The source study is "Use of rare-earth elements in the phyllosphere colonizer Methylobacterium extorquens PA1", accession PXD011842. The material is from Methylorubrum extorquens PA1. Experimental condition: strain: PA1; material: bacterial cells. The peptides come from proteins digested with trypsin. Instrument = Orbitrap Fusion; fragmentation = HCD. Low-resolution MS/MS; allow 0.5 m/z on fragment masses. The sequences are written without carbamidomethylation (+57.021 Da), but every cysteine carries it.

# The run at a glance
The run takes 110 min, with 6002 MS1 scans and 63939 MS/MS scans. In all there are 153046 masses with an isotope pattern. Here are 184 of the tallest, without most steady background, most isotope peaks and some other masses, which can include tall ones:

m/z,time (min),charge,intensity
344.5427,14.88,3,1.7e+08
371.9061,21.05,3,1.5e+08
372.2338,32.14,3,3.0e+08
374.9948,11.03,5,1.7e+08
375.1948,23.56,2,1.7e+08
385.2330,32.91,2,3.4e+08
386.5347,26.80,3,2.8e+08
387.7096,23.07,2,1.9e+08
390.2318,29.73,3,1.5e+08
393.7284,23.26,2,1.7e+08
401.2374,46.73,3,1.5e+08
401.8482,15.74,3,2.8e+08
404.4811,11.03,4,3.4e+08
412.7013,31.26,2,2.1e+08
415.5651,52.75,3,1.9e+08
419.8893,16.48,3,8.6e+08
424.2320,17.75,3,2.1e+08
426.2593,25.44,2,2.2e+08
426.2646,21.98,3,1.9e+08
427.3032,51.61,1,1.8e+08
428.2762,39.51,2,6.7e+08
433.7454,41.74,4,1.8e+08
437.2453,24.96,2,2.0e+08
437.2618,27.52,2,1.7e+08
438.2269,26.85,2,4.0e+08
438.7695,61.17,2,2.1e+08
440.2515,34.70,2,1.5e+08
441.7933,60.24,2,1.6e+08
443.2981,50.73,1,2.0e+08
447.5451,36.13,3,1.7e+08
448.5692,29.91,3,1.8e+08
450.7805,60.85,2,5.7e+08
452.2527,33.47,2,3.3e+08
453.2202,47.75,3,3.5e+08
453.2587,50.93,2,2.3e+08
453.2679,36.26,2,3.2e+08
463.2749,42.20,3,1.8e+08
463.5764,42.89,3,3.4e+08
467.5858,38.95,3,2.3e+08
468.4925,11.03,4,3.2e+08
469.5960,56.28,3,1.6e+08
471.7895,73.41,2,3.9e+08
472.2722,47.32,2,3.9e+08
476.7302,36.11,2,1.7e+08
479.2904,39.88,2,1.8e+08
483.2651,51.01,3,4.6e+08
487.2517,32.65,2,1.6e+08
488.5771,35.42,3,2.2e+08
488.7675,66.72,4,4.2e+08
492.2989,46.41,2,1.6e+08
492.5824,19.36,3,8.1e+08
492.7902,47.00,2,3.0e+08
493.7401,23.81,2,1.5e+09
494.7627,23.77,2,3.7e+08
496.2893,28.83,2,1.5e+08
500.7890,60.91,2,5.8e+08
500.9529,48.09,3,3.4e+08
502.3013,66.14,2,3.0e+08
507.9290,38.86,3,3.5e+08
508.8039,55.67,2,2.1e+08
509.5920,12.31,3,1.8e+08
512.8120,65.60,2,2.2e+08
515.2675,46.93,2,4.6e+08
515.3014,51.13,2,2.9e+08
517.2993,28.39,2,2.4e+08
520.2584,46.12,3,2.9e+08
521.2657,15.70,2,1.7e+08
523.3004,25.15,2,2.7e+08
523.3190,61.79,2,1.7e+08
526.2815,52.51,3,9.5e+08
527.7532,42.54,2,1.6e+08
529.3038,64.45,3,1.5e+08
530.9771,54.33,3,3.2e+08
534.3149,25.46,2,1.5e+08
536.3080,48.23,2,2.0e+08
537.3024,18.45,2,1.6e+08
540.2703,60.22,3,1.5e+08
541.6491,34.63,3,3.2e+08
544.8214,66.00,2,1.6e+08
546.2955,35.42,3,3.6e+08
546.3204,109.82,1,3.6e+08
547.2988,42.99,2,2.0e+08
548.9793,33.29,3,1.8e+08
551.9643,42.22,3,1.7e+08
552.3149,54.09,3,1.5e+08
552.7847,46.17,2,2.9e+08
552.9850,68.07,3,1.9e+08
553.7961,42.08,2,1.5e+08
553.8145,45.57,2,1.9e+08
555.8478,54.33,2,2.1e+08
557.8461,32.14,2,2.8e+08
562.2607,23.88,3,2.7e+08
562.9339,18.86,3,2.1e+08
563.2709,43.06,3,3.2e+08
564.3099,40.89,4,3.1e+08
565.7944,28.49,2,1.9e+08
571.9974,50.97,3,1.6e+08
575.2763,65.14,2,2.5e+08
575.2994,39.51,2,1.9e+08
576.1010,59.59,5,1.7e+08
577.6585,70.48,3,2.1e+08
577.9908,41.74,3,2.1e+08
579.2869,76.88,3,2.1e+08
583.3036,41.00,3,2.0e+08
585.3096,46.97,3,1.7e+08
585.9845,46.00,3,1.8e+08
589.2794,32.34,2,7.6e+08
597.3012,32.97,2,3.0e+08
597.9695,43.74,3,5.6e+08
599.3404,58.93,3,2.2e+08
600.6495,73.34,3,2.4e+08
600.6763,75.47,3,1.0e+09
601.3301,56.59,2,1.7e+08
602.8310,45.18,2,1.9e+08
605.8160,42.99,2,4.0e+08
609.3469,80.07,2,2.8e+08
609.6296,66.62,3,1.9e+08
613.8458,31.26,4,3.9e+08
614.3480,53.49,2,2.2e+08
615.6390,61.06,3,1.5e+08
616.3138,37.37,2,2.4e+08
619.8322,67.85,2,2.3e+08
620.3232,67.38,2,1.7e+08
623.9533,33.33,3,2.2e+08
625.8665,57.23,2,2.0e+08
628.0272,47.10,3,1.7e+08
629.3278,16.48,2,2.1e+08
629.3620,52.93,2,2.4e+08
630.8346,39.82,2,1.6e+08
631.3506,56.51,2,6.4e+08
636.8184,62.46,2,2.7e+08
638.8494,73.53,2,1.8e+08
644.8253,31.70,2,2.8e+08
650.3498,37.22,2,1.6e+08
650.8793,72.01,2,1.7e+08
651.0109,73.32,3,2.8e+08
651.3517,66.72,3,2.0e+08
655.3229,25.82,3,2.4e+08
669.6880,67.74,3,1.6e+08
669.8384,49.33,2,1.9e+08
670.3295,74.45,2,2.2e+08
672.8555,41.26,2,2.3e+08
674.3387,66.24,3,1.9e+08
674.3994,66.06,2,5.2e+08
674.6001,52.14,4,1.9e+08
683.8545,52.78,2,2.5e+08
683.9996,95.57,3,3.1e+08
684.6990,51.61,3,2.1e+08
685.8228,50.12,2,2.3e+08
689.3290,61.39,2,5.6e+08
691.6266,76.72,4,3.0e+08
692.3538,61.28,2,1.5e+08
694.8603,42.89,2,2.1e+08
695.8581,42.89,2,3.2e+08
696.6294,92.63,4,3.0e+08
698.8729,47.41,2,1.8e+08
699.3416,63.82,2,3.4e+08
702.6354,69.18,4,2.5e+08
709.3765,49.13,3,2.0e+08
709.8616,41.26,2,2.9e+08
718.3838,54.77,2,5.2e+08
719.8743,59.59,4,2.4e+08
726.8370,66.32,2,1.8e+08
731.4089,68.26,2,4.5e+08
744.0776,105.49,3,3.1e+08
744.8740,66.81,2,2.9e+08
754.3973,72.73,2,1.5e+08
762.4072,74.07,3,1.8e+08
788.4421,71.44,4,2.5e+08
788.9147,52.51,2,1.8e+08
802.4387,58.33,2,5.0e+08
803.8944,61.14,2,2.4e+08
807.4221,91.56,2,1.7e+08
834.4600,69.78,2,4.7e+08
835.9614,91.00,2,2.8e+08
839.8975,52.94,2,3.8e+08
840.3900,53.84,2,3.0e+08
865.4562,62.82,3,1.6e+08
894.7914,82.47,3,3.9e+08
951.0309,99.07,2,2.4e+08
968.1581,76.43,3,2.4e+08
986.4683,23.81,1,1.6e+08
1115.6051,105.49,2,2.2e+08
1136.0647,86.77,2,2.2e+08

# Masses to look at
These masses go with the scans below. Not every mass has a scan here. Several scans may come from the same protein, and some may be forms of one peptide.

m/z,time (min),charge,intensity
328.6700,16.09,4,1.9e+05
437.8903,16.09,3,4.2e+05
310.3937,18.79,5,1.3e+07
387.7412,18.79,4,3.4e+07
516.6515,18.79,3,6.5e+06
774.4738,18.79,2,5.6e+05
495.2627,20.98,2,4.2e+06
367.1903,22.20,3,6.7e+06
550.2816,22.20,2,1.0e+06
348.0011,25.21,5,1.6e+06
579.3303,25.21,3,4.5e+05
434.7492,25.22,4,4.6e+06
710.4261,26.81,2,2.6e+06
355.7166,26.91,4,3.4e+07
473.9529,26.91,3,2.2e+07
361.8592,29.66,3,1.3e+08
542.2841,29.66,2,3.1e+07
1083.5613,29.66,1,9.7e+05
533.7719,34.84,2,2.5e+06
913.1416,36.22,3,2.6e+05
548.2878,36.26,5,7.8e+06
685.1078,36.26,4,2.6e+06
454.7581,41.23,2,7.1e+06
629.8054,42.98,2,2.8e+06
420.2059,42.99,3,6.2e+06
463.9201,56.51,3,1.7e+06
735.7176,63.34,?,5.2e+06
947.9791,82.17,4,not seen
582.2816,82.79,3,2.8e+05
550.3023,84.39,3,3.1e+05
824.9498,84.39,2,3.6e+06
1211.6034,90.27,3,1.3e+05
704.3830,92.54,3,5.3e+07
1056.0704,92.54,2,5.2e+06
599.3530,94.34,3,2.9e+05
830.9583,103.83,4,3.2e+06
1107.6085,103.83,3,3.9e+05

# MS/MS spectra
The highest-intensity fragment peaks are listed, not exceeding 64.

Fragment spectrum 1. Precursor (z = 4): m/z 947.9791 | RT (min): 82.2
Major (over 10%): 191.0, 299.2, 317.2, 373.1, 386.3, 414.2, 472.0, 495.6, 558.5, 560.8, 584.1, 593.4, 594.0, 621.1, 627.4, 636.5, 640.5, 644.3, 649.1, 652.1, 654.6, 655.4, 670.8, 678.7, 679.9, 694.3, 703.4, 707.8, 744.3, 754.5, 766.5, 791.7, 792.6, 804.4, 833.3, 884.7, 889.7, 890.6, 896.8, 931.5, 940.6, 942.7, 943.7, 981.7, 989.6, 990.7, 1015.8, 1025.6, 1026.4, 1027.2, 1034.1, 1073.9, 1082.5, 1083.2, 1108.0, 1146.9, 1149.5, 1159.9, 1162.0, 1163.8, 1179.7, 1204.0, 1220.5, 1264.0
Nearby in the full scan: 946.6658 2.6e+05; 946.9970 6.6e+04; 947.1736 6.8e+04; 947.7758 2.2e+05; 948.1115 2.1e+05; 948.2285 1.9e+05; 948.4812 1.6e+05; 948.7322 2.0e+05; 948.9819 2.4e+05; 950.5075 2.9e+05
Assignments:
- 317.2: y3
- 989.6: y9
- 931.5: b8
- 558.5: b10^2
- 636.5: b12^2
- 707.8: b14^2
- 791.7: b16^2
- 889.7: b18^2
- 1108.0: b22^2
- 299.2: y3-H2O
- 981.7: b20-H2O^2
- 627.4: b19^3 or b12-H2O^2
Rank 1: RTGRPAYELAGVAAPAPVTTAYTLSLGDPDAMEEAAR 0.90
From: Dipeptide epimerase (ycjG, A0A2N9AQX3, Methylorubrum extorquens)

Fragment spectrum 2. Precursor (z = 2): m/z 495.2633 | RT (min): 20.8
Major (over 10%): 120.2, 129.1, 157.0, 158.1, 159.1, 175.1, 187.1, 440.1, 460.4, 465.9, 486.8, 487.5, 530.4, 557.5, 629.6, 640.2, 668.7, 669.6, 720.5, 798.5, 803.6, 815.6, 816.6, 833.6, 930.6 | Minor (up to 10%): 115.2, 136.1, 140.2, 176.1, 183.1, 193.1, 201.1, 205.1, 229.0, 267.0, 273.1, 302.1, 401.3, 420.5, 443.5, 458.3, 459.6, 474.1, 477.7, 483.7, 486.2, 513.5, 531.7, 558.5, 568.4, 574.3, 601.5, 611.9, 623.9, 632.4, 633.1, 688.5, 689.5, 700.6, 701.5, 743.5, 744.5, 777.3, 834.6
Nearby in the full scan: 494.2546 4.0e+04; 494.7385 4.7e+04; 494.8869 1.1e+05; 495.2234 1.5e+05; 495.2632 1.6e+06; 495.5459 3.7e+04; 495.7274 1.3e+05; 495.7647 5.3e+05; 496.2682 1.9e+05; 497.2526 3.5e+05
Assignments:
- 175.1: y1
- 460.4: y4
- 720.5: y6
- 833.6: y7
- 401.3: b3
- 530.4: b4
- 629.6: b5
- 700.6: b6
- 815.6: b7
- 158.1: y1-NH3
- 443.5: y4-NH3
- 513.5: b4-NH3
- 798.5: b7-NH3
- 601.5: a5
- 486.2: precursor-H2O^2
- 701.5: b6 iso1
- 816.6: b7 iso1
- 834.6: y7 iso1
Rank 1: RLMEVADR 0.99
From: Acetoin utilization protein (BK022_08190, A0A1S1P7J8, Methylorubrum extorquens)

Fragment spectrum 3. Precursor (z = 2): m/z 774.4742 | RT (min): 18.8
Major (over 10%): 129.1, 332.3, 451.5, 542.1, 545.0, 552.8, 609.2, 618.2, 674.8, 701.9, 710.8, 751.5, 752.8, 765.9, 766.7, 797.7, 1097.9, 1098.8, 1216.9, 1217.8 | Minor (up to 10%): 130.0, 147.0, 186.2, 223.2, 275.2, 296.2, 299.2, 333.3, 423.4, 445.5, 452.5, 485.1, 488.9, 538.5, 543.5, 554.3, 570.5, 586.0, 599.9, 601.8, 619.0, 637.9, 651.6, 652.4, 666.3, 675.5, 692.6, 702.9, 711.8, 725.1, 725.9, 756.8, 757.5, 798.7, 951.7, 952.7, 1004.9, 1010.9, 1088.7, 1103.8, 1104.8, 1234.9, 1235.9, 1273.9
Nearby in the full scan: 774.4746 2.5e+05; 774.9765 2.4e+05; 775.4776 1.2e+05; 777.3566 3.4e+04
Assignments:
- 275.2: y2
- 332.3: y3
- 445.5: y4
- 797.7: y8
- 1010.9: y10
- 1097.9: y11
- 1234.9: y12
- 618.2: y12^2
- 674.8: y13^2
- 725.1: y14^2
- 451.5: b4
- 538.5: b5
- 751.5: b7
- 1004.9: b10
- 1103.8: b11
- 552.8: b11^2
- 1216.9: b12
- 1273.9: b13
- 701.9: b14^2
- 129.1: y1-H2O
- 296.2: b3-H2O
- 423.4: a4
- 609.2: b12^2 or y12-H2O^2
- 765.9: precursor-H2O^2
- 798.7: y8 iso1
- 1098.8: y11 iso1
- 1104.8: b11 iso1
- 1217.8: b12 iso1
- 1235.9: y12 iso1
Rank 1: VTIHSGRPGVVIGKK 0.99
From: Small ribosomal subunit protein uS3 (rpsC, A0A1S1P4Z3, Methylorubrum extorquens)

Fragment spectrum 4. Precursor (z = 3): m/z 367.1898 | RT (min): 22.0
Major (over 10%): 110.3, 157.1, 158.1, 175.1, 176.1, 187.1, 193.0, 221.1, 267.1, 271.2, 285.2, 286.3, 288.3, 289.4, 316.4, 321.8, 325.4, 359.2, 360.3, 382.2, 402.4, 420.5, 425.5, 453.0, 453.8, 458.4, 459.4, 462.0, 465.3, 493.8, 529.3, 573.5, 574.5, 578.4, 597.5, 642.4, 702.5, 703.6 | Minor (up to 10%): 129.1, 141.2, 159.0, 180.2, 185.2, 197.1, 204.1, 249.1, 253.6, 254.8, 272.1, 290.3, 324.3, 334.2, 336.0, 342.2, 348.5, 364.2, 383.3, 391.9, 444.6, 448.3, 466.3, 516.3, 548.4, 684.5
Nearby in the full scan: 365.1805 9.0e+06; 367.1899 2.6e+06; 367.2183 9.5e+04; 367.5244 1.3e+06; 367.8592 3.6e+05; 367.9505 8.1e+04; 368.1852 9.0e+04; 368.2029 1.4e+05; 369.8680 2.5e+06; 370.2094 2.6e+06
Assignments:
- 175.1: y1
- 288.3: y2
- 359.2: y3
- 458.4: y4
- 573.5: y5
- 702.5: y6
- 420.5: y7^2
- 493.8: y8^2
- 642.4: b5
- 321.8: b5^2
- 110.3: immonium H
- 360.3: y3 iso1
- 459.4: y4 iso1
- 574.5: y5 iso1
- 703.6: y6 iso1
Rank 1: LM[+15.9949]HEDVAIR 0.99
From: Small ribosomal subunit protein uS3 (rpsC, A0A1S1P4Z3, Methylorubrum extorquens)

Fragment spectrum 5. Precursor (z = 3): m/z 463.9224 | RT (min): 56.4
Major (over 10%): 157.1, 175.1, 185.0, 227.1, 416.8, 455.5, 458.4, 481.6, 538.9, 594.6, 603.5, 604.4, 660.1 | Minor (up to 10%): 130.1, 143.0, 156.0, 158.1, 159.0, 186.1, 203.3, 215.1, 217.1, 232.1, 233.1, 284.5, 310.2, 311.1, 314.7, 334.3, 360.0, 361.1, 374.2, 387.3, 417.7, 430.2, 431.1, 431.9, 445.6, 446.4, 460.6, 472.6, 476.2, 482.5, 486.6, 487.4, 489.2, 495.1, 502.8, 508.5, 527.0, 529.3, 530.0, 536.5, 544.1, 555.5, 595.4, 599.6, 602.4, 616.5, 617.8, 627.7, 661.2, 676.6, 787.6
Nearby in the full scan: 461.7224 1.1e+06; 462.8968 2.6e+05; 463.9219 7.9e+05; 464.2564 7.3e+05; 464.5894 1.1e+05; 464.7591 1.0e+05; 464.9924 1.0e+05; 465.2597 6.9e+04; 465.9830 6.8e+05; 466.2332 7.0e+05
Assignments:
- 175.1: y1
- 387.3: y3
- 458.4: y4
- 529.3: y5
- 416.8: y7^2
- 481.6: y8^2
- 538.9: y9^2
- 360.0: y9^3
- 603.5: y10^2
- 660.1: y11^2
- 185.0: b2
- 594.6: y10-H2O^2
- 157.1: a2 or y1-H2O
Rank 1: ALEDERFAALVR 0.99
From: Acetoin utilization protein (BK022_08190, A0A1S1P7J8, Methylorubrum extorquens)

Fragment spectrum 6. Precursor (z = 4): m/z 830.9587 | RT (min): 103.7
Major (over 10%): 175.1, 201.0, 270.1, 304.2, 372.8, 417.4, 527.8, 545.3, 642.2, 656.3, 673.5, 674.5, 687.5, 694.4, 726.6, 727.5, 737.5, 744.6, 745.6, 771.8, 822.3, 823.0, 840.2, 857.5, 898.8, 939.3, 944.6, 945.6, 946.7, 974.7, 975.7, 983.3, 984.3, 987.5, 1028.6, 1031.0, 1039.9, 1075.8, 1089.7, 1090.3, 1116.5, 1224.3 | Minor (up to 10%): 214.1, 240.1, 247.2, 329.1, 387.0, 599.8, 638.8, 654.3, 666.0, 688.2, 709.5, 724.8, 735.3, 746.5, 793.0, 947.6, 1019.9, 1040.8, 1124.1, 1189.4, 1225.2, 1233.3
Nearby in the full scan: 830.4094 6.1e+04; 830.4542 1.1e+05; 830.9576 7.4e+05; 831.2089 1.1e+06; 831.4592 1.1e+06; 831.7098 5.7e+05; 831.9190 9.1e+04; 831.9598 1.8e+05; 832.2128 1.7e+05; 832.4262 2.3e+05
Assignments:
- 175.1: y1
- 304.2: y2
- 417.4: y3
- 545.3: y4
- 673.5: y5
- 744.6: y6
- 372.8: y6^2
- 857.5: y7
- 944.6: y8
- 1039.9: b19^2
- 1189.4: b22^2
- 822.3: b23^3 or y15^2
- 983.3: b18^2 or y18-H2O^2
- 674.5: y5 iso1
- 745.6: y6 iso1
Rank 1: ADVTINIVEVRKPEIDATLVAESIAQQLER 0.90
From: Small ribosomal subunit protein uS3 (rpsC, A0A1S1P4Z3, Methylorubrum extorquens)

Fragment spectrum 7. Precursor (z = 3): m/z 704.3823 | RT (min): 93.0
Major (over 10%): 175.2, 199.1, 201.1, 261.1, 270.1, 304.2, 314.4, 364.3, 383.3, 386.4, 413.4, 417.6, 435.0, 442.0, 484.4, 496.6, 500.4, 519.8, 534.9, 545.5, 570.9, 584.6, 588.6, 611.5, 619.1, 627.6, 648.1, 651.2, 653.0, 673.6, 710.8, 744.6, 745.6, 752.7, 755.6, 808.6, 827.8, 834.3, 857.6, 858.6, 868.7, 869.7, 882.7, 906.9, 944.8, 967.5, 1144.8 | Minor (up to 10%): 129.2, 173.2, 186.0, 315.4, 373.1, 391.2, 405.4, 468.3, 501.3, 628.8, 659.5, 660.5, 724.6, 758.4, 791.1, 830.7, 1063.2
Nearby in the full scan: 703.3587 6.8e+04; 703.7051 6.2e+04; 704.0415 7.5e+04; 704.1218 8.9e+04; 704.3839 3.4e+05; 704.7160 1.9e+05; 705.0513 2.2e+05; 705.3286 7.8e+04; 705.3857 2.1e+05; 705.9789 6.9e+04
Relative to scan 6, the neutral mass is about 1209.68 Da lighter. Recurring here: that scan's y2, y3, y4, y5, y6, y6^2, y7 and y8. Moved by the same mass, divided by the ion's charge: scan 6's b19^2 to 435.0 (b8^2 here), b22^2 to 584.6 (b11^2 here).
Assignments:
- 304.2: y2
- 417.6: y3
- 545.5: y4
- 673.6: y5
- 744.6: y6
- 373.1: y6^2
- 857.6: y7
- 944.8: y8
- 1144.8: y10
- 755.6: b7
- 868.7: b8
- 435.0: b8^2
- 484.4: b9^2
- 584.6: b11^2
- 619.1: b12-H2O^2
- 745.6: y6 iso1
- 858.6: y7 iso1
- 869.7: b8 iso1
Rank 1: KPEIDATLVAESIAQQLER 0.99
From: Small ribosomal subunit protein uS3 (rpsC, A0A1S1P4Z3, Methylorubrum extorquens)

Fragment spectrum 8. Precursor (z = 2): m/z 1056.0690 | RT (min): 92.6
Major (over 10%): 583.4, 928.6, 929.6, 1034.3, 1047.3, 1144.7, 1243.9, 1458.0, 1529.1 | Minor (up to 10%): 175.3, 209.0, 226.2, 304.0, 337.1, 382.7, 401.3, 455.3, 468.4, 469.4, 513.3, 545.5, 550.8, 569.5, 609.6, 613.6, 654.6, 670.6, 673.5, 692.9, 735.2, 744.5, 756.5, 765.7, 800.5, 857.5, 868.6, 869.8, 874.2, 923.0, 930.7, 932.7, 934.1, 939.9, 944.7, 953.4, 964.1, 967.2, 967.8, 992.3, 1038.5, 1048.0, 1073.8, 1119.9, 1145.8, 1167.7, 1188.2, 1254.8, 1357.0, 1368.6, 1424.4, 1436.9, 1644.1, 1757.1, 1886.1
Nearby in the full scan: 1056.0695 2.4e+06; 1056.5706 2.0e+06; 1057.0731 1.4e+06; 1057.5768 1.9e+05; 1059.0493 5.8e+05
The same neutral mass as scan 7, at another charge and at about the same time. Recurring here: that scan's b8, y4, y5, y6, y7, y8 and y10.
Assignments:
- 175.3: y1
- 545.5: y4
- 673.5: y5
- 744.5: y6
- 857.5: y7
- 944.7: y8
- 1073.8: y9
- 1144.7: y10
- 1243.9: y11
- 1357.0: y12
- 1458.0: y13
- 1529.1: y14
- 1644.1: y15
- 1757.1: y16
- 1886.1: y17
- 992.3: y18^2
- 226.2: b2
- 468.4: b4
- 583.4: b5
- 654.6: b6
- 868.6: b8
- 967.8: b9
- 1167.7: b11
- 1254.8: b12
- 1047.3: precursor-H2O^2
- 869.8: b8 iso1
- 1145.8: y10 iso1
Rank 1: KPEIDATLVAESIAQQLER 0.99
From: Small ribosomal subunit protein uS3 (rpsC, A0A1S1P4Z3, Methylorubrum extorquens)

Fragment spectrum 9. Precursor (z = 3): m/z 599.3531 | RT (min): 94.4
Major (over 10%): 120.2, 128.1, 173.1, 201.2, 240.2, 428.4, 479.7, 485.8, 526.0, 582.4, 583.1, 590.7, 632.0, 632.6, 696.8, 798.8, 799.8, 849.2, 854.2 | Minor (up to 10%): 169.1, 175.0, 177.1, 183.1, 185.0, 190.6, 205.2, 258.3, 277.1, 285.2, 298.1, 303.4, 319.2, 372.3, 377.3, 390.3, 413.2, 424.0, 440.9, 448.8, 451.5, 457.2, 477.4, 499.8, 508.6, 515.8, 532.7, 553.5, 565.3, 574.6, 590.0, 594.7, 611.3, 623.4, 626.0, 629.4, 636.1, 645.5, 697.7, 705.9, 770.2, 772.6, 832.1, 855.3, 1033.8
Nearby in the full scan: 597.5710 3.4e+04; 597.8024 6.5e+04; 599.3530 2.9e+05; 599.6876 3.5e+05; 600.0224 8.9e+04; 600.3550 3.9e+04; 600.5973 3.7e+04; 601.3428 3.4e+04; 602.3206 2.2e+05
Assignments:
- 175.0: y1
- 428.4: y3
- 477.4: y8^2
- 526.0: y9^2
- 582.4: y10^2
- 632.0: y11^2
- 696.8: y12^2
- 770.2: y13^2
- 798.8: y14^2
- 849.2: y15^2
- 201.2: b2
- 258.3: b3
- 183.1: b2-H2O
- 240.2: b3-H2O
- 173.1: a2
- 120.2: immonium F
Rank 1: VTGFEVLPLALLDRPR 0.99
From: Cobaltochelatase subunit CobN (cobN, A0AAX3WMB1, Methylorubrum extorquens)

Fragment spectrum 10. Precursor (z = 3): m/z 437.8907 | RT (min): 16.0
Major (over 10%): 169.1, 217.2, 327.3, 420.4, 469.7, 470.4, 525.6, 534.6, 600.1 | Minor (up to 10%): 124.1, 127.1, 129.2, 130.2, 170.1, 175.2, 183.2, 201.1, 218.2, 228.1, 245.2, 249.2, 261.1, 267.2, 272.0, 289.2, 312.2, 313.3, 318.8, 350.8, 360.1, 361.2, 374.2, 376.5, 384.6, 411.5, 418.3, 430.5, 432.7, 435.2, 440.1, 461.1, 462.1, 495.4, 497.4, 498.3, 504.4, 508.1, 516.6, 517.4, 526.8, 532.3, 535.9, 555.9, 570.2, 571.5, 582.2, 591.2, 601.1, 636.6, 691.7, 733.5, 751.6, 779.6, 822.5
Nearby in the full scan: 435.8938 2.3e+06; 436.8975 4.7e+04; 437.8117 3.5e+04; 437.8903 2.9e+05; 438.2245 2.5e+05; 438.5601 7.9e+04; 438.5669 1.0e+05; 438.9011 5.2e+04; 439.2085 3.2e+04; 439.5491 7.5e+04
Assignments:
- 175.2: y1
- 289.2: y3
- 360.1: y4
- 497.4: y5
- 327.3: y6^2
- 420.4: y8^2
- 469.7: y9^2
- 534.6: y10^2
- 600.1: y11^2
- 245.2: b2
- 374.2: b3
- 217.2: a2
- 525.6: y10-H2O^2 or y10-NH3^2
- 498.3: y5 iso1
Rank 1: LMEVADRHAGGR 0.99
From: Acetoin utilization protein (BK022_08190, A0A1S1P7J8, Methylorubrum extorquens)

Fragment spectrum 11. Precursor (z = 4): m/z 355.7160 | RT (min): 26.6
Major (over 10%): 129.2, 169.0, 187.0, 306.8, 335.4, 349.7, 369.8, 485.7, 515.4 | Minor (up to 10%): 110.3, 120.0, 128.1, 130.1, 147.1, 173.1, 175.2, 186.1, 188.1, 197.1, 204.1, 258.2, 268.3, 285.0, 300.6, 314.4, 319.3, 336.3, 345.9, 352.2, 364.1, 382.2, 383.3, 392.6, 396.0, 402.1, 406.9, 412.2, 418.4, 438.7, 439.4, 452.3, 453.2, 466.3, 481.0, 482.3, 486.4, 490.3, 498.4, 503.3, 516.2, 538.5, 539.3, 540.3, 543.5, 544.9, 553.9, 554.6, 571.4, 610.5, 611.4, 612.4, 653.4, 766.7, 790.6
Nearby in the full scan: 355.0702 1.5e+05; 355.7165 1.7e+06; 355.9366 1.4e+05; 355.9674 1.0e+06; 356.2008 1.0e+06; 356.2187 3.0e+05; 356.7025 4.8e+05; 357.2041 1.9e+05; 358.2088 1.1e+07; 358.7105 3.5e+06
Compared with scan 3, this peptide measures about 128.10 Da lighter. The peaks in common include scan 3's b5. Moved by the same mass, divided by the ion's charge: that scan's y2 to 147.1 (y1 here), y3 to 204.1 (y2 here), y12^2 to 553.9 (y11^2 here), y13^2 to 610.5 (y12^2 here).
Assignments:
- 147.1: y1
- 204.1: y2
- 515.4: y5
- 335.4: y7^2
- 485.7: y10^2
- 553.9: y11^2
- 369.8: y11^3
- 610.5: y12^2
- 314.4: b3
- 538.5: b5
- 129.2: y1-H2O
- 187.0: y2-NH3
- 498.4: y5-NH3
- 173.1: a2
- 516.2: y5 iso1
Rank 1: VTIHSGRPGVVIGK 0.99
From: Small ribosomal subunit protein uS3 (rpsC, A0A1S1P4Z3, Methylorubrum extorquens)

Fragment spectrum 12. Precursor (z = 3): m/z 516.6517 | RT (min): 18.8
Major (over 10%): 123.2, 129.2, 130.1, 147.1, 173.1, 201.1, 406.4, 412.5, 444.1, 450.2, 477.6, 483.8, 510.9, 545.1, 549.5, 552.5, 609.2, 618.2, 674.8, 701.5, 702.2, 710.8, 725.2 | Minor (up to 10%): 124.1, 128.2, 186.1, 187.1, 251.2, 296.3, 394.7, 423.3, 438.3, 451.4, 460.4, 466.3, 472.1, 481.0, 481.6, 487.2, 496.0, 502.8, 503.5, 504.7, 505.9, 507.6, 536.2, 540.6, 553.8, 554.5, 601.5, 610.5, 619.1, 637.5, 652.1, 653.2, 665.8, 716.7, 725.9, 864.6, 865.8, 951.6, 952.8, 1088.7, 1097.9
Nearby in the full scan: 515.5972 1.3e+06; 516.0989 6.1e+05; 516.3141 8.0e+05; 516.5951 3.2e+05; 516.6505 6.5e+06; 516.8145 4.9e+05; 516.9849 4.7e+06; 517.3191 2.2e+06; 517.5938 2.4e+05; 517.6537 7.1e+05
The same neutral mass as scan 3, in a different charge state and at about the same time. Shared peaks include scan 3's b11^2, b14^2, y12^2, y13^2 and y14^2.
Assignments:
- 147.1: y1
- 477.6: y9^2
- 549.5: y11^2
- 618.2: y12^2
- 412.5: y12^3
- 674.8: y13^2
- 450.2: y13^3
- 725.2: y14^2
- 483.8: y14^3
- 201.1: b2
- 502.8: b10^2
- 552.5: b11^2
- 637.5: b13^2
- 701.5: b14^2
- 129.2: y1-H2O
- 296.3: b3-H2O
- 173.1: a2
- 406.4: b12^3 or y12-H2O^3
- 444.1: y13-H2O^3 or b9-H2O^2
- 609.2: b12^2 or y12-H2O^2
- 510.9: precursor-H2O^3
Rank 1: VTIHSGRPGVVIGKK 0.99
From: Small ribosomal subunit protein uS3 (rpsC, A0A1S1P4Z3, Methylorubrum extorquens)

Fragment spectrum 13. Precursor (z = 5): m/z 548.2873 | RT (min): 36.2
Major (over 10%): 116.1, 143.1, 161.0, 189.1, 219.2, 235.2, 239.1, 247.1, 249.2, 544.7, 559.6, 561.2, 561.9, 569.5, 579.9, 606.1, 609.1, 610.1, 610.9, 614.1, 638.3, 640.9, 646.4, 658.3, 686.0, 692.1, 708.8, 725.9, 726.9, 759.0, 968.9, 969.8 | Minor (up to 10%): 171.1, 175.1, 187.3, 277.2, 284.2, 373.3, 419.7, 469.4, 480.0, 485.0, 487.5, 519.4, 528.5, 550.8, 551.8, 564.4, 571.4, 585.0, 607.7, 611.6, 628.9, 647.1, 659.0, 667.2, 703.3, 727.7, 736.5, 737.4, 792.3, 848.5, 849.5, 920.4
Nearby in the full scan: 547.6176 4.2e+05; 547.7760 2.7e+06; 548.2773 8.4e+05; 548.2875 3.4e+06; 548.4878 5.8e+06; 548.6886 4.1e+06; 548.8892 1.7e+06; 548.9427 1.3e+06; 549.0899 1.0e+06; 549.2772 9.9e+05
Assignments:
- 175.1: y1
- 559.6: y10^2
- 609.1: y11^2
- 658.3: y12^2
- 561.2: y15^3
- 968.9: y18^2
- 646.4: y18^3
- 189.1: b2
- 564.4: b5
- 171.1: b2-H2O
- 284.2: b3-H2O
- 161.0: a2
Rank 1: STLYVTHPSAVEHVVPTGHPERPAR 0.99
From: Acetoin utilization protein (BK022_08190, A0A1S1P7J8, Methylorubrum extorquens)

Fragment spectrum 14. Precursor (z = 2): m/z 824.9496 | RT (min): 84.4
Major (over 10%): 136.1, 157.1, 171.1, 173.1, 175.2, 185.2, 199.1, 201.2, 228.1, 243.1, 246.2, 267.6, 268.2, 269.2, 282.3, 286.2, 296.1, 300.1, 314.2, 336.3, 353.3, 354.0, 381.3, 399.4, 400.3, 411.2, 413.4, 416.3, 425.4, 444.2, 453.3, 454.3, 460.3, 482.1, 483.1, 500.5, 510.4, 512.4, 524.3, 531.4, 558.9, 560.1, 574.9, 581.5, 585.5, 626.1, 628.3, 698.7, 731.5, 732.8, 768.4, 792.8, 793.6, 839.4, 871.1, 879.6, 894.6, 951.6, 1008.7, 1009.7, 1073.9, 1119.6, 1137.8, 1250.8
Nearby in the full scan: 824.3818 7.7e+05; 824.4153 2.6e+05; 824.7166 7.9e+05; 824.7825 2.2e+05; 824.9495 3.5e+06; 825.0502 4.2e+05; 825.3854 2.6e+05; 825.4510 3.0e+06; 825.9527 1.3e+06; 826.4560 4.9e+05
Assignments:
- 175.2: y1
- 246.2: y2
- 416.3: y4
- 531.4: y5
- 731.5: y7
- 894.6: y8
- 951.6: y9
- 1008.7: y10
- 1137.8: y11
- 1250.8: y12
- 626.1: y12^2
- 199.1: b2
- 286.2: b3
- 399.4: b4
- 512.4: b5
- 157.1: y1-H2O
- 228.1: y2-H2O
- 1119.6: y11-H2O
- 268.2: b3-H2O
- 381.3: b4-H2O
- 136.1: immonium Y
- 1009.7: y10 iso1
Rank 1: VVSILEGGYSLDGLAR 0.99
From: Acetoin utilization protein (BK022_08190, A0A1S1P7J8, Methylorubrum extorquens)

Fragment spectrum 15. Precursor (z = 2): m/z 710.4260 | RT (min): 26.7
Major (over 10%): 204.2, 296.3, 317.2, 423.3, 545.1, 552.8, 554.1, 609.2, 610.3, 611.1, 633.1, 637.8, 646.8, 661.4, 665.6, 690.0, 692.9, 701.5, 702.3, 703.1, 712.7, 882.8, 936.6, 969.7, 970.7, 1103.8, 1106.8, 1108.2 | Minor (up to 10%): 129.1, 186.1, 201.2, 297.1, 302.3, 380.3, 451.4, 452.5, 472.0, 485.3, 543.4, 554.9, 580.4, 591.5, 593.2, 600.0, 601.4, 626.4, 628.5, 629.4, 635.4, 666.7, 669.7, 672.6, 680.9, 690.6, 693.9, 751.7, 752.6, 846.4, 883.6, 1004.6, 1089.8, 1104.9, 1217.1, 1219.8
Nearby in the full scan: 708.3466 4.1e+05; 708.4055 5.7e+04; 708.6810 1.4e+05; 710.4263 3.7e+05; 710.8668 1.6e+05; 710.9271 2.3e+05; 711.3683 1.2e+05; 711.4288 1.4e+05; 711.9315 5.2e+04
Same neutral mass as scan 11, at another charge and at about the same time. Shared peaks include scan 11's y2, y11^2 and y12^2.
Assignments:
- 204.2: y2
- 317.2: y3
- 669.7: y7
- 882.8: y9
- 969.7: y10
- 1106.8: y11
- 554.1: y11^2
- 1219.8: y12
- 610.3: y12^2
- 661.4: y13^2
- 201.2: b2
- 451.4: b4
- 751.7: b7
- 1004.6: b10
- 1103.8: b11
- 609.2: b12^2
- 129.1: y1-H2O
- 186.1: y2-H2O
- 1089.8: y11-NH3
- 545.1: y11-H2O^2
- 296.3: b3-H2O
- 423.3: a4
- 701.5: precursor-H2O^2
- 883.6: y9 iso1
- 1104.9: b11 iso1
Rank 1: VTIHSGRPGVVIGK 0.99
From: Small ribosomal subunit protein uS3 (rpsC, A0A1S1P4Z3, Methylorubrum extorquens)

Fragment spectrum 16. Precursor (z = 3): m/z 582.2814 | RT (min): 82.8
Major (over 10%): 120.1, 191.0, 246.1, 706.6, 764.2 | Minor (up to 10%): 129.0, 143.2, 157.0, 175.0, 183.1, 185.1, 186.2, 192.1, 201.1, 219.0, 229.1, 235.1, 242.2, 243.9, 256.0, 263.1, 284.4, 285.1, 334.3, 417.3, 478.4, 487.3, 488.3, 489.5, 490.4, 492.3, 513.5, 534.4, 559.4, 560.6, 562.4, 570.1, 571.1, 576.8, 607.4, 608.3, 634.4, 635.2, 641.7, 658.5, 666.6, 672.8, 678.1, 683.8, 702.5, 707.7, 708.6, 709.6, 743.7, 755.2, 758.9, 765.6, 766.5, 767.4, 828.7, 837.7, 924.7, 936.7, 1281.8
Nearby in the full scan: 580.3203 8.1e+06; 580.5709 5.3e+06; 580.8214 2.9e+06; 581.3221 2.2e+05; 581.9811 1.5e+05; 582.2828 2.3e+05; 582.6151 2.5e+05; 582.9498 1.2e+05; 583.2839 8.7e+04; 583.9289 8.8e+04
Assignments:
- 175.0: y1
- 246.1: y2
- 513.5: y8^2
- 570.1: y9^2
- 634.4: y10^2
- 678.1: y11^2
- 706.6: y12^2
- 764.2: y13^2
- 837.7: y14^2
- 219.0: b2
- 607.4: b6
- 576.8: b10^2
- 157.0: y1-H2O
- 229.1: y2-NH3
- 201.1: b2-H2O
- 191.0: a2
- 755.2: y13-H2O^2 or y13-NH3^2
- 120.1: immonium F
- 608.3: b6 iso1
Rank 1: AFDGSELFREAFEAR 0.99
From: Acetoin utilization protein (BK022_08190, A0A1S1P7J8, Methylorubrum extorquens)

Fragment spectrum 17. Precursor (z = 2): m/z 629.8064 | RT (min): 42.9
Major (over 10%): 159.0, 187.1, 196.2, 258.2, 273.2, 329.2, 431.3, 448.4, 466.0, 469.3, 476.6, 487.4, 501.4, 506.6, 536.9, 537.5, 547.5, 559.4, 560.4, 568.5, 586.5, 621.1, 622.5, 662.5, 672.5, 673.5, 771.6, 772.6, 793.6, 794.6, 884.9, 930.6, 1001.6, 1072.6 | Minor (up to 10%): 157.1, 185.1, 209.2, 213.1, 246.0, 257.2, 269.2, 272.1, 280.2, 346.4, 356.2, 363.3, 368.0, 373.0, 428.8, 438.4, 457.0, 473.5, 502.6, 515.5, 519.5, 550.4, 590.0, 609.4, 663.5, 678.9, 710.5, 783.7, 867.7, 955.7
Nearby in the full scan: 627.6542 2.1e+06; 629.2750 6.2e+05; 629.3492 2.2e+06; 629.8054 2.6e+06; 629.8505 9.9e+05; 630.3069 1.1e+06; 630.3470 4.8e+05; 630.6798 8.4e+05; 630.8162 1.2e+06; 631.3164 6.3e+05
Assignments:
- 363.3: y3
- 476.6: y4
- 547.5: y5
- 662.5: y6
- 793.6: y7
- 930.6: y8
- 466.0: y8^2
- 1001.6: y9
- 501.4: y9^2
- 1072.6: y10
- 536.9: y10^2
- 586.5: y11^2
- 187.1: b2
- 258.2: b3
- 329.2: b4
- 783.7: b8
- 157.1: y1-H2O
- 448.4: b5-H2O
- 159.0: a2
- 438.4: a5
- 621.1: precursor-H2O^2
- 663.5: y6 iso1
- 794.6: y7 iso1
Rank 1: SVAAHMDALMGR 0.99
From: Acetoin utilization protein (BK022_08190, A0A1S1P7J8, Methylorubrum extorquens)

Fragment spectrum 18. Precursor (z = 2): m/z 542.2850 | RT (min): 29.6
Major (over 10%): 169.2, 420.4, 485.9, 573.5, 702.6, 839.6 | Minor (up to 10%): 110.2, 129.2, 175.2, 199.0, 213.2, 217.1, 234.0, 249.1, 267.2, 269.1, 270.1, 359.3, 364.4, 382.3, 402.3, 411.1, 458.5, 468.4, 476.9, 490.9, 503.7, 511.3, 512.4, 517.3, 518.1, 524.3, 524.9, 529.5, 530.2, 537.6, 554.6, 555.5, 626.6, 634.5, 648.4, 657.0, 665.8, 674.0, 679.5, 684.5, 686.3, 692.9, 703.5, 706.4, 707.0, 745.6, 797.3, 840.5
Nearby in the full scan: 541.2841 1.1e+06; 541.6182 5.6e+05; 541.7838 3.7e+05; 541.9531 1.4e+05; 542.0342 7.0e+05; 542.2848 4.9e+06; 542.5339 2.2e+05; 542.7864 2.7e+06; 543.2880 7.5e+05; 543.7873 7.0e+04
Against scan 4, the neutral mass is about 15.99 Da lighter. The peaks in common include scan 4's y1, y4, y5, y6 and y7^2. Moved by the same mass, divided by the ion's charge: scan 4's y8^2 to 485.9.
Assignments:
- 175.2: y1
- 458.5: y4
- 573.5: y5
- 702.6: y6
- 839.6: y7
- 420.4: y7^2
- 485.9: y8^2
- 382.3: b3
- 511.3: b4
- 364.4: b3-H2O
- 110.2: immonium H
- 512.4: b4 iso1
- 703.5: y6 iso1
- 840.5: y7 iso1
Rank 1: LMHEDVAIR 0.99
From: Small ribosomal subunit protein uS3 (rpsC, A0A1S1P4Z3, Methylorubrum extorquens)

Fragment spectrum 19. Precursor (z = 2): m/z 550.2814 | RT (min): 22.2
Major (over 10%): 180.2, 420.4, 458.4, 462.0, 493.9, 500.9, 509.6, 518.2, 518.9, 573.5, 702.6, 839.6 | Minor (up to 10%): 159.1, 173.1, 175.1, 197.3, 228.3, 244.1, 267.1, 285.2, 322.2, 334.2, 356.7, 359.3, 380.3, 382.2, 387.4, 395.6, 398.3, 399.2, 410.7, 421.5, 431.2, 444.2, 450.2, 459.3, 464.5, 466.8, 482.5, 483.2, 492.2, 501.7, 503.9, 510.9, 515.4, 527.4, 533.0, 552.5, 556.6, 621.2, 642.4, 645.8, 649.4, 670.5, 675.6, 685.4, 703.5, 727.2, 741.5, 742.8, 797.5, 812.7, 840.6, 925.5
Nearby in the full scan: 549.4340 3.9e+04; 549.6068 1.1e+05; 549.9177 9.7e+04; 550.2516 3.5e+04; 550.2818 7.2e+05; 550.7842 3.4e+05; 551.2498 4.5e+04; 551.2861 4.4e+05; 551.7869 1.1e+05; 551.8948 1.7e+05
The same neutral mass as scan 4, in a different charge state and at about the same time. The peaks in common include that scan's b5, y1, y3, y4, y5, y6, y7^2 and y8^2.
Assignments:
- 175.1: y1
- 359.3: y3
- 458.4: y4
- 573.5: y5
- 702.6: y6
- 839.6: y7
- 420.4: y7^2
- 493.9: y8^2
- 398.3: b3
- 527.4: b4
- 642.4: b5
- 741.5: b6
- 925.5: b8
- 380.3: b3-H2O
- 459.3: y4 iso1
- 703.5: y6 iso1
- 840.6: y7 iso1
Rank 1: LM[+15.9949]HEDVAIR 0.99
From: Small ribosomal subunit protein uS3 (rpsC, A0A1S1P4Z3, Methylorubrum extorquens)

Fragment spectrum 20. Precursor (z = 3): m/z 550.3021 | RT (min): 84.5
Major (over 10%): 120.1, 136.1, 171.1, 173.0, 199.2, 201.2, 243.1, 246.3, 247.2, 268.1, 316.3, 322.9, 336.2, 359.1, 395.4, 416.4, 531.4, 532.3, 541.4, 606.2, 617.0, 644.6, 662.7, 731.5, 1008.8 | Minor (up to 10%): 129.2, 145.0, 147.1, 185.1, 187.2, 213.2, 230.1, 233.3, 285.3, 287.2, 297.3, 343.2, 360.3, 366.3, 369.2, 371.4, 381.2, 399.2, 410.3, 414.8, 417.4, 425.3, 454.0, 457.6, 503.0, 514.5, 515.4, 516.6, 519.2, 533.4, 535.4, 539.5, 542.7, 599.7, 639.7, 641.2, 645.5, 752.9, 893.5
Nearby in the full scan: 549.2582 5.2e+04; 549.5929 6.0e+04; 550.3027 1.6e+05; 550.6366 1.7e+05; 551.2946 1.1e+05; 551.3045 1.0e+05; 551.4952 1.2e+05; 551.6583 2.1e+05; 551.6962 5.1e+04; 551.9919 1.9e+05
The same neutral mass as scan 14, in a different charge state and at about the same time. Recurring here: that scan's b2, y2, y4, y5, y7 and y10.
Assignments:
- 246.3: y2
- 359.1: y3
- 416.4: y4
- 531.4: y5
- 644.6: y6
- 322.9: y6^2
- 731.5: y7
- 366.3: y7^2
- 1008.8: y10
- 199.2: b2
- 171.1: a2
- 371.4: a4
- 136.1: immonium Y
- 417.4: y4 iso1
- 532.3: y5 iso1
- 645.5: y6 iso1
Rank 1: VVSILEGGYSLDGLAR 0.99
From: Acetoin utilization protein (BK022_08190, A0A1S1P7J8, Methylorubrum extorquens)

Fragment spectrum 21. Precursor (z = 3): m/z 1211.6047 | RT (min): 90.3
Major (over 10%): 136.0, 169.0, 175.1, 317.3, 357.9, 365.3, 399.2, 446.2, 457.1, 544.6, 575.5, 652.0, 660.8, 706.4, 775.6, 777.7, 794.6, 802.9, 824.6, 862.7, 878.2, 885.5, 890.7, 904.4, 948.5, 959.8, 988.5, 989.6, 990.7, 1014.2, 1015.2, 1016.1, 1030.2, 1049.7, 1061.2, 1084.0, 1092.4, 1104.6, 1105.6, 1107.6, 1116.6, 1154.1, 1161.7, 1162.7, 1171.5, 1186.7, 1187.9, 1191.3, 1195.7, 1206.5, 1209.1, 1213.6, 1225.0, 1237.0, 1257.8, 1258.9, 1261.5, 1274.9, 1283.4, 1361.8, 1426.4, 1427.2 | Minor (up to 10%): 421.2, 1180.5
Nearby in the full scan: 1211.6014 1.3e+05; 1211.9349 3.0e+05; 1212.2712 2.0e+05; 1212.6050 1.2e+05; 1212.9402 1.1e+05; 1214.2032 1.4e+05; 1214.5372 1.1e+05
Against scan 1, the neutral mass is about 156.10 Da lighter. Shared peaks include scan 1's y3 and y9. Moved by the same mass: that scan's b8 to 775.6 (b7 here).
Assignments:
- 317.3: y3
- 575.5: y5
- 706.4: y6
- 989.6: y9
- 1104.6: y10
- 1161.7: y11
- 1274.9: y12
- 1361.8: y13
- 775.6: b7
- 1186.7: b12
- 1257.8: b13
- 1180.5: b24^2
- 1237.0: b25^2
- 1171.5: b24-H2O^2
- 990.7: y9 iso1
- 1105.6: y10 iso1
- 1162.7: y11 iso1
- 1187.9: b12 iso1
Rank 1: TGRPAYELAGVAAPAPVTTAYTLSLGDPDAMEEAAR 0.90
From: Dipeptide epimerase (ycjG, A0A2N9AQX3, Methylorubrum extorquens)

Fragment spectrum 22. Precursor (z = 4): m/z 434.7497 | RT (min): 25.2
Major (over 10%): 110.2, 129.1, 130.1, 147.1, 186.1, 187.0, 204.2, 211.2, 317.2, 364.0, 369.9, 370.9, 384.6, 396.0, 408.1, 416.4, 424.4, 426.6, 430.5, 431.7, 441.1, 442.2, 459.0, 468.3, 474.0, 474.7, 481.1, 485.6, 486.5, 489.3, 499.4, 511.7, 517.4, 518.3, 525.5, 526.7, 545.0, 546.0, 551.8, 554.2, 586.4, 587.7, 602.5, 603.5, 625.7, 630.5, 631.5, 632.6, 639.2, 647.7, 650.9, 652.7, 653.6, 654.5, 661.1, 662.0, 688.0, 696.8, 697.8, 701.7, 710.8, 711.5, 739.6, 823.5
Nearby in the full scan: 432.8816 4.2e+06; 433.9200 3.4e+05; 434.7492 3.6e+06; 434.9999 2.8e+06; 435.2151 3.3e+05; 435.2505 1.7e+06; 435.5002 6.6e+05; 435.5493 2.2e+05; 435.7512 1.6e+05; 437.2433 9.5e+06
Compared with scan 15, this peptide measures about 316.13 Da heavier. Recurring here: that scan's y2 and y11^2. Shifted by that mass: that scan's b2 to 517.4 (b4 here).
Assignments:
- 147.1: y1
- 204.2: y2
- 416.4: y4
- 442.2: y9^2
- 485.6: y10^2
- 554.2: y11^2
- 369.9: y11^3
- 517.4: b4
- 630.5: b5
- 384.6: b6^2
- 499.4: b4-H2O
- 317.2: b2 or y3
- 661.1: y13^2 or b12^2
- 710.8: y14^2 or b13^2
- 430.5: precursor-H2O^4
- 110.2: immonium H
- 631.5: b5 iso1
Rank 1: CRVTIHSGRPGVVIGK 0.99
From: Small ribosomal subunit protein uS3 (rpsC, A0A1S1P4Z3, Methylorubrum extorquens)

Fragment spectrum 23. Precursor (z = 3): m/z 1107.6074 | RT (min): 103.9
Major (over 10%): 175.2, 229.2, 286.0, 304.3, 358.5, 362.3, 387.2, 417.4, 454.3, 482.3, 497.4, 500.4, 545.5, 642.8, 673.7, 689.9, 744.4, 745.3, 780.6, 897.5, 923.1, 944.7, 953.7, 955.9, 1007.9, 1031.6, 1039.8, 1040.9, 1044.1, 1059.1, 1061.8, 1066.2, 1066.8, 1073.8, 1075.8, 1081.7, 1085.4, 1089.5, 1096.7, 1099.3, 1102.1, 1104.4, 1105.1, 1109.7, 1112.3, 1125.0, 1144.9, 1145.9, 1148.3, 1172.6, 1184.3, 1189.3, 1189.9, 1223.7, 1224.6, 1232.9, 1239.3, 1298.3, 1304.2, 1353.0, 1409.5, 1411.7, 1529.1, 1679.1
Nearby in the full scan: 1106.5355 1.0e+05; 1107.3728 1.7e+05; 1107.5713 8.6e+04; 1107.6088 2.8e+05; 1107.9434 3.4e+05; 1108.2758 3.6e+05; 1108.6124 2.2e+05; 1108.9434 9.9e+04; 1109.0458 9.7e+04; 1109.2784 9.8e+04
Same neutral mass as scan 6, in a different charge state and at about the same time. Shared peaks include that scan's b22^2, y1, y2, y3, y4, y5, y6 and y8.
Assignments:
- 175.2: y1
- 304.3: y2
- 417.4: y3
- 545.5: y4
- 673.7: y5
- 744.4: y6
- 944.7: y8
- 1073.8: y9
- 1144.9: y10
- 1529.1: y14
- 1411.7: y25^2
- 387.2: b4
- 500.4: b5
- 955.9: b9
- 1039.8: b19^2
- 1089.5: b20^2
- 1125.0: b21^2
- 1189.3: b22^2
- 1232.9: b23^2
- 1239.3: y22-H2O^2
- 482.3: b5-H2O
- 1223.7: b23-H2O^2
- 1102.1: precursor-H2O^3
- 1145.9: y10 iso1
Rank 1: ADVTINIVEVRKPEIDATLVAESIAQQLER 0.99
From: Small ribosomal subunit protein uS3 (rpsC, A0A1S1P4Z3, Methylorubrum extorquens)

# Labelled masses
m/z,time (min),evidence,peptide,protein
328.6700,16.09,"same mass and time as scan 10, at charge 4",LMEVADRHAGGR,Acetoin utilization protein (A0A1S1P7J8)
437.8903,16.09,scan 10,LMEVADRHAGGR,Acetoin utilization protein (A0A1S1P7J8)
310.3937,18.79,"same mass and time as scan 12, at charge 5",VTIHSGRPGVVIGKK,rpsC
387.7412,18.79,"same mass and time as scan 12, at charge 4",VTIHSGRPGVVIGKK,rpsC
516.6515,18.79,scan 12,VTIHSGRPGVVIGKK,rpsC
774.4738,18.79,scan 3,VTIHSGRPGVVIGKK,rpsC
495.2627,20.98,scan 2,RLMEVADR,Acetoin utilization protein (A0A1S1P7J8)
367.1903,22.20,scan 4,LM[+15.9949]HEDVAIR,rpsC
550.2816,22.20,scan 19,LM[+15.9949]HEDVAIR,rpsC
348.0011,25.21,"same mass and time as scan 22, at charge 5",CRVTIHSGRPGVVIGK,rpsC
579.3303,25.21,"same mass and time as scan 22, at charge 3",CRVTIHSGRPGVVIGK,rpsC
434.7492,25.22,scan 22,CRVTIHSGRPGVVIGK,rpsC
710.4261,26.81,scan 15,VTIHSGRPGVVIGK,rpsC
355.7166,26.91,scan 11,VTIHSGRPGVVIGK,rpsC
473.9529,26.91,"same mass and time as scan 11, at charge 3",VTIHSGRPGVVIGK,rpsC
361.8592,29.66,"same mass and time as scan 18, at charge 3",LMHEDVAIR,rpsC
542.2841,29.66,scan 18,LMHEDVAIR,rpsC
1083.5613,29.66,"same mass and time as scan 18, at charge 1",LMHEDVAIR,rpsC
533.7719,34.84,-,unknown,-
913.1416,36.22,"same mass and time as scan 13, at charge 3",STLYVTHPSAVEHVVPTGHPERPAR,Acetoin utilization protein (A0A1S1P7J8)
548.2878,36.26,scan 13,STLYVTHPSAVEHVVPTGHPERPAR,Acetoin utilization protein (A0A1S1P7J8)
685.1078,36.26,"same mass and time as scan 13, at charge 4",STLYVTHPSAVEHVVPTGHPERPAR,Acetoin utilization protein (A0A1S1P7J8)
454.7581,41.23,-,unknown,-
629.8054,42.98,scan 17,SVAAHMDALMGR,Acetoin utilization protein (A0A1S1P7J8)
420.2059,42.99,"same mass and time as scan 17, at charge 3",SVAAHMDALMGR,Acetoin utilization protein (A0A1S1P7J8)
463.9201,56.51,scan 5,ALEDERFAALVR,Acetoin utilization protein (A0A1S1P7J8)
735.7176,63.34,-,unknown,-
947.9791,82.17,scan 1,RTGRPAYELAGVAAPAPVTTAYTLSLGDPDAMEEAAR,ycjG
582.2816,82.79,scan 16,AFDGSELFREAFEAR,Acetoin utilization protein (A0A1S1P7J8)
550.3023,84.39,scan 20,VVSILEGGYSLDGLAR,Acetoin utilization protein (A0A1S1P7J8)
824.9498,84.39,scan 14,VVSILEGGYSLDGLAR,Acetoin utilization protein (A0A1S1P7J8)
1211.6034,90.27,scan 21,TGRPAYELAGVAAPAPVTTAYTLSLGDPDAMEEAAR,ycjG
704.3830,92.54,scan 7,KPEIDATLVAESIAQQLER,rpsC
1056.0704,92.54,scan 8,KPEIDATLVAESIAQQLER,rpsC
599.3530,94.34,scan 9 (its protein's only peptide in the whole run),VTGFEVLPLALLDRPR,cobN (rests on one peptide)
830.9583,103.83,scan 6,ADVTINIVEVRKPEIDATLVAESIAQQLER,rpsC
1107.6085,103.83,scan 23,ADVTINIVEVRKPEIDATLVAESIAQQLER,rpsC

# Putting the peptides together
- Scans 1 and 21: 2 peptides of Dipeptide epimerase (ycjG, A0A2N9AQX3, Methylorubrum extorquens). These scans cover residues 102-138 of its 326 residues.
- Scans 2, 5, 10, 13, 14, 16, 17 and 20: 7 peptides of Acetoin utilization protein (BK022_08190, A0A1S1P7J8, Methylorubrum extorquens). These scans cover residues 2-26, 33-44, 212-226 and 269-309 of its 309 residues.
- Scans 3, 4, 6, 7, 8, 11, 12, 15, 18, 19, 22 and 23: 6 peptides of Small ribosomal subunit protein uS3 (rpsC, A0A1S1P4Z3, Methylorubrum extorquens). These scans cover residues 32-40, 64-80 and 97-126 of its 248 residues.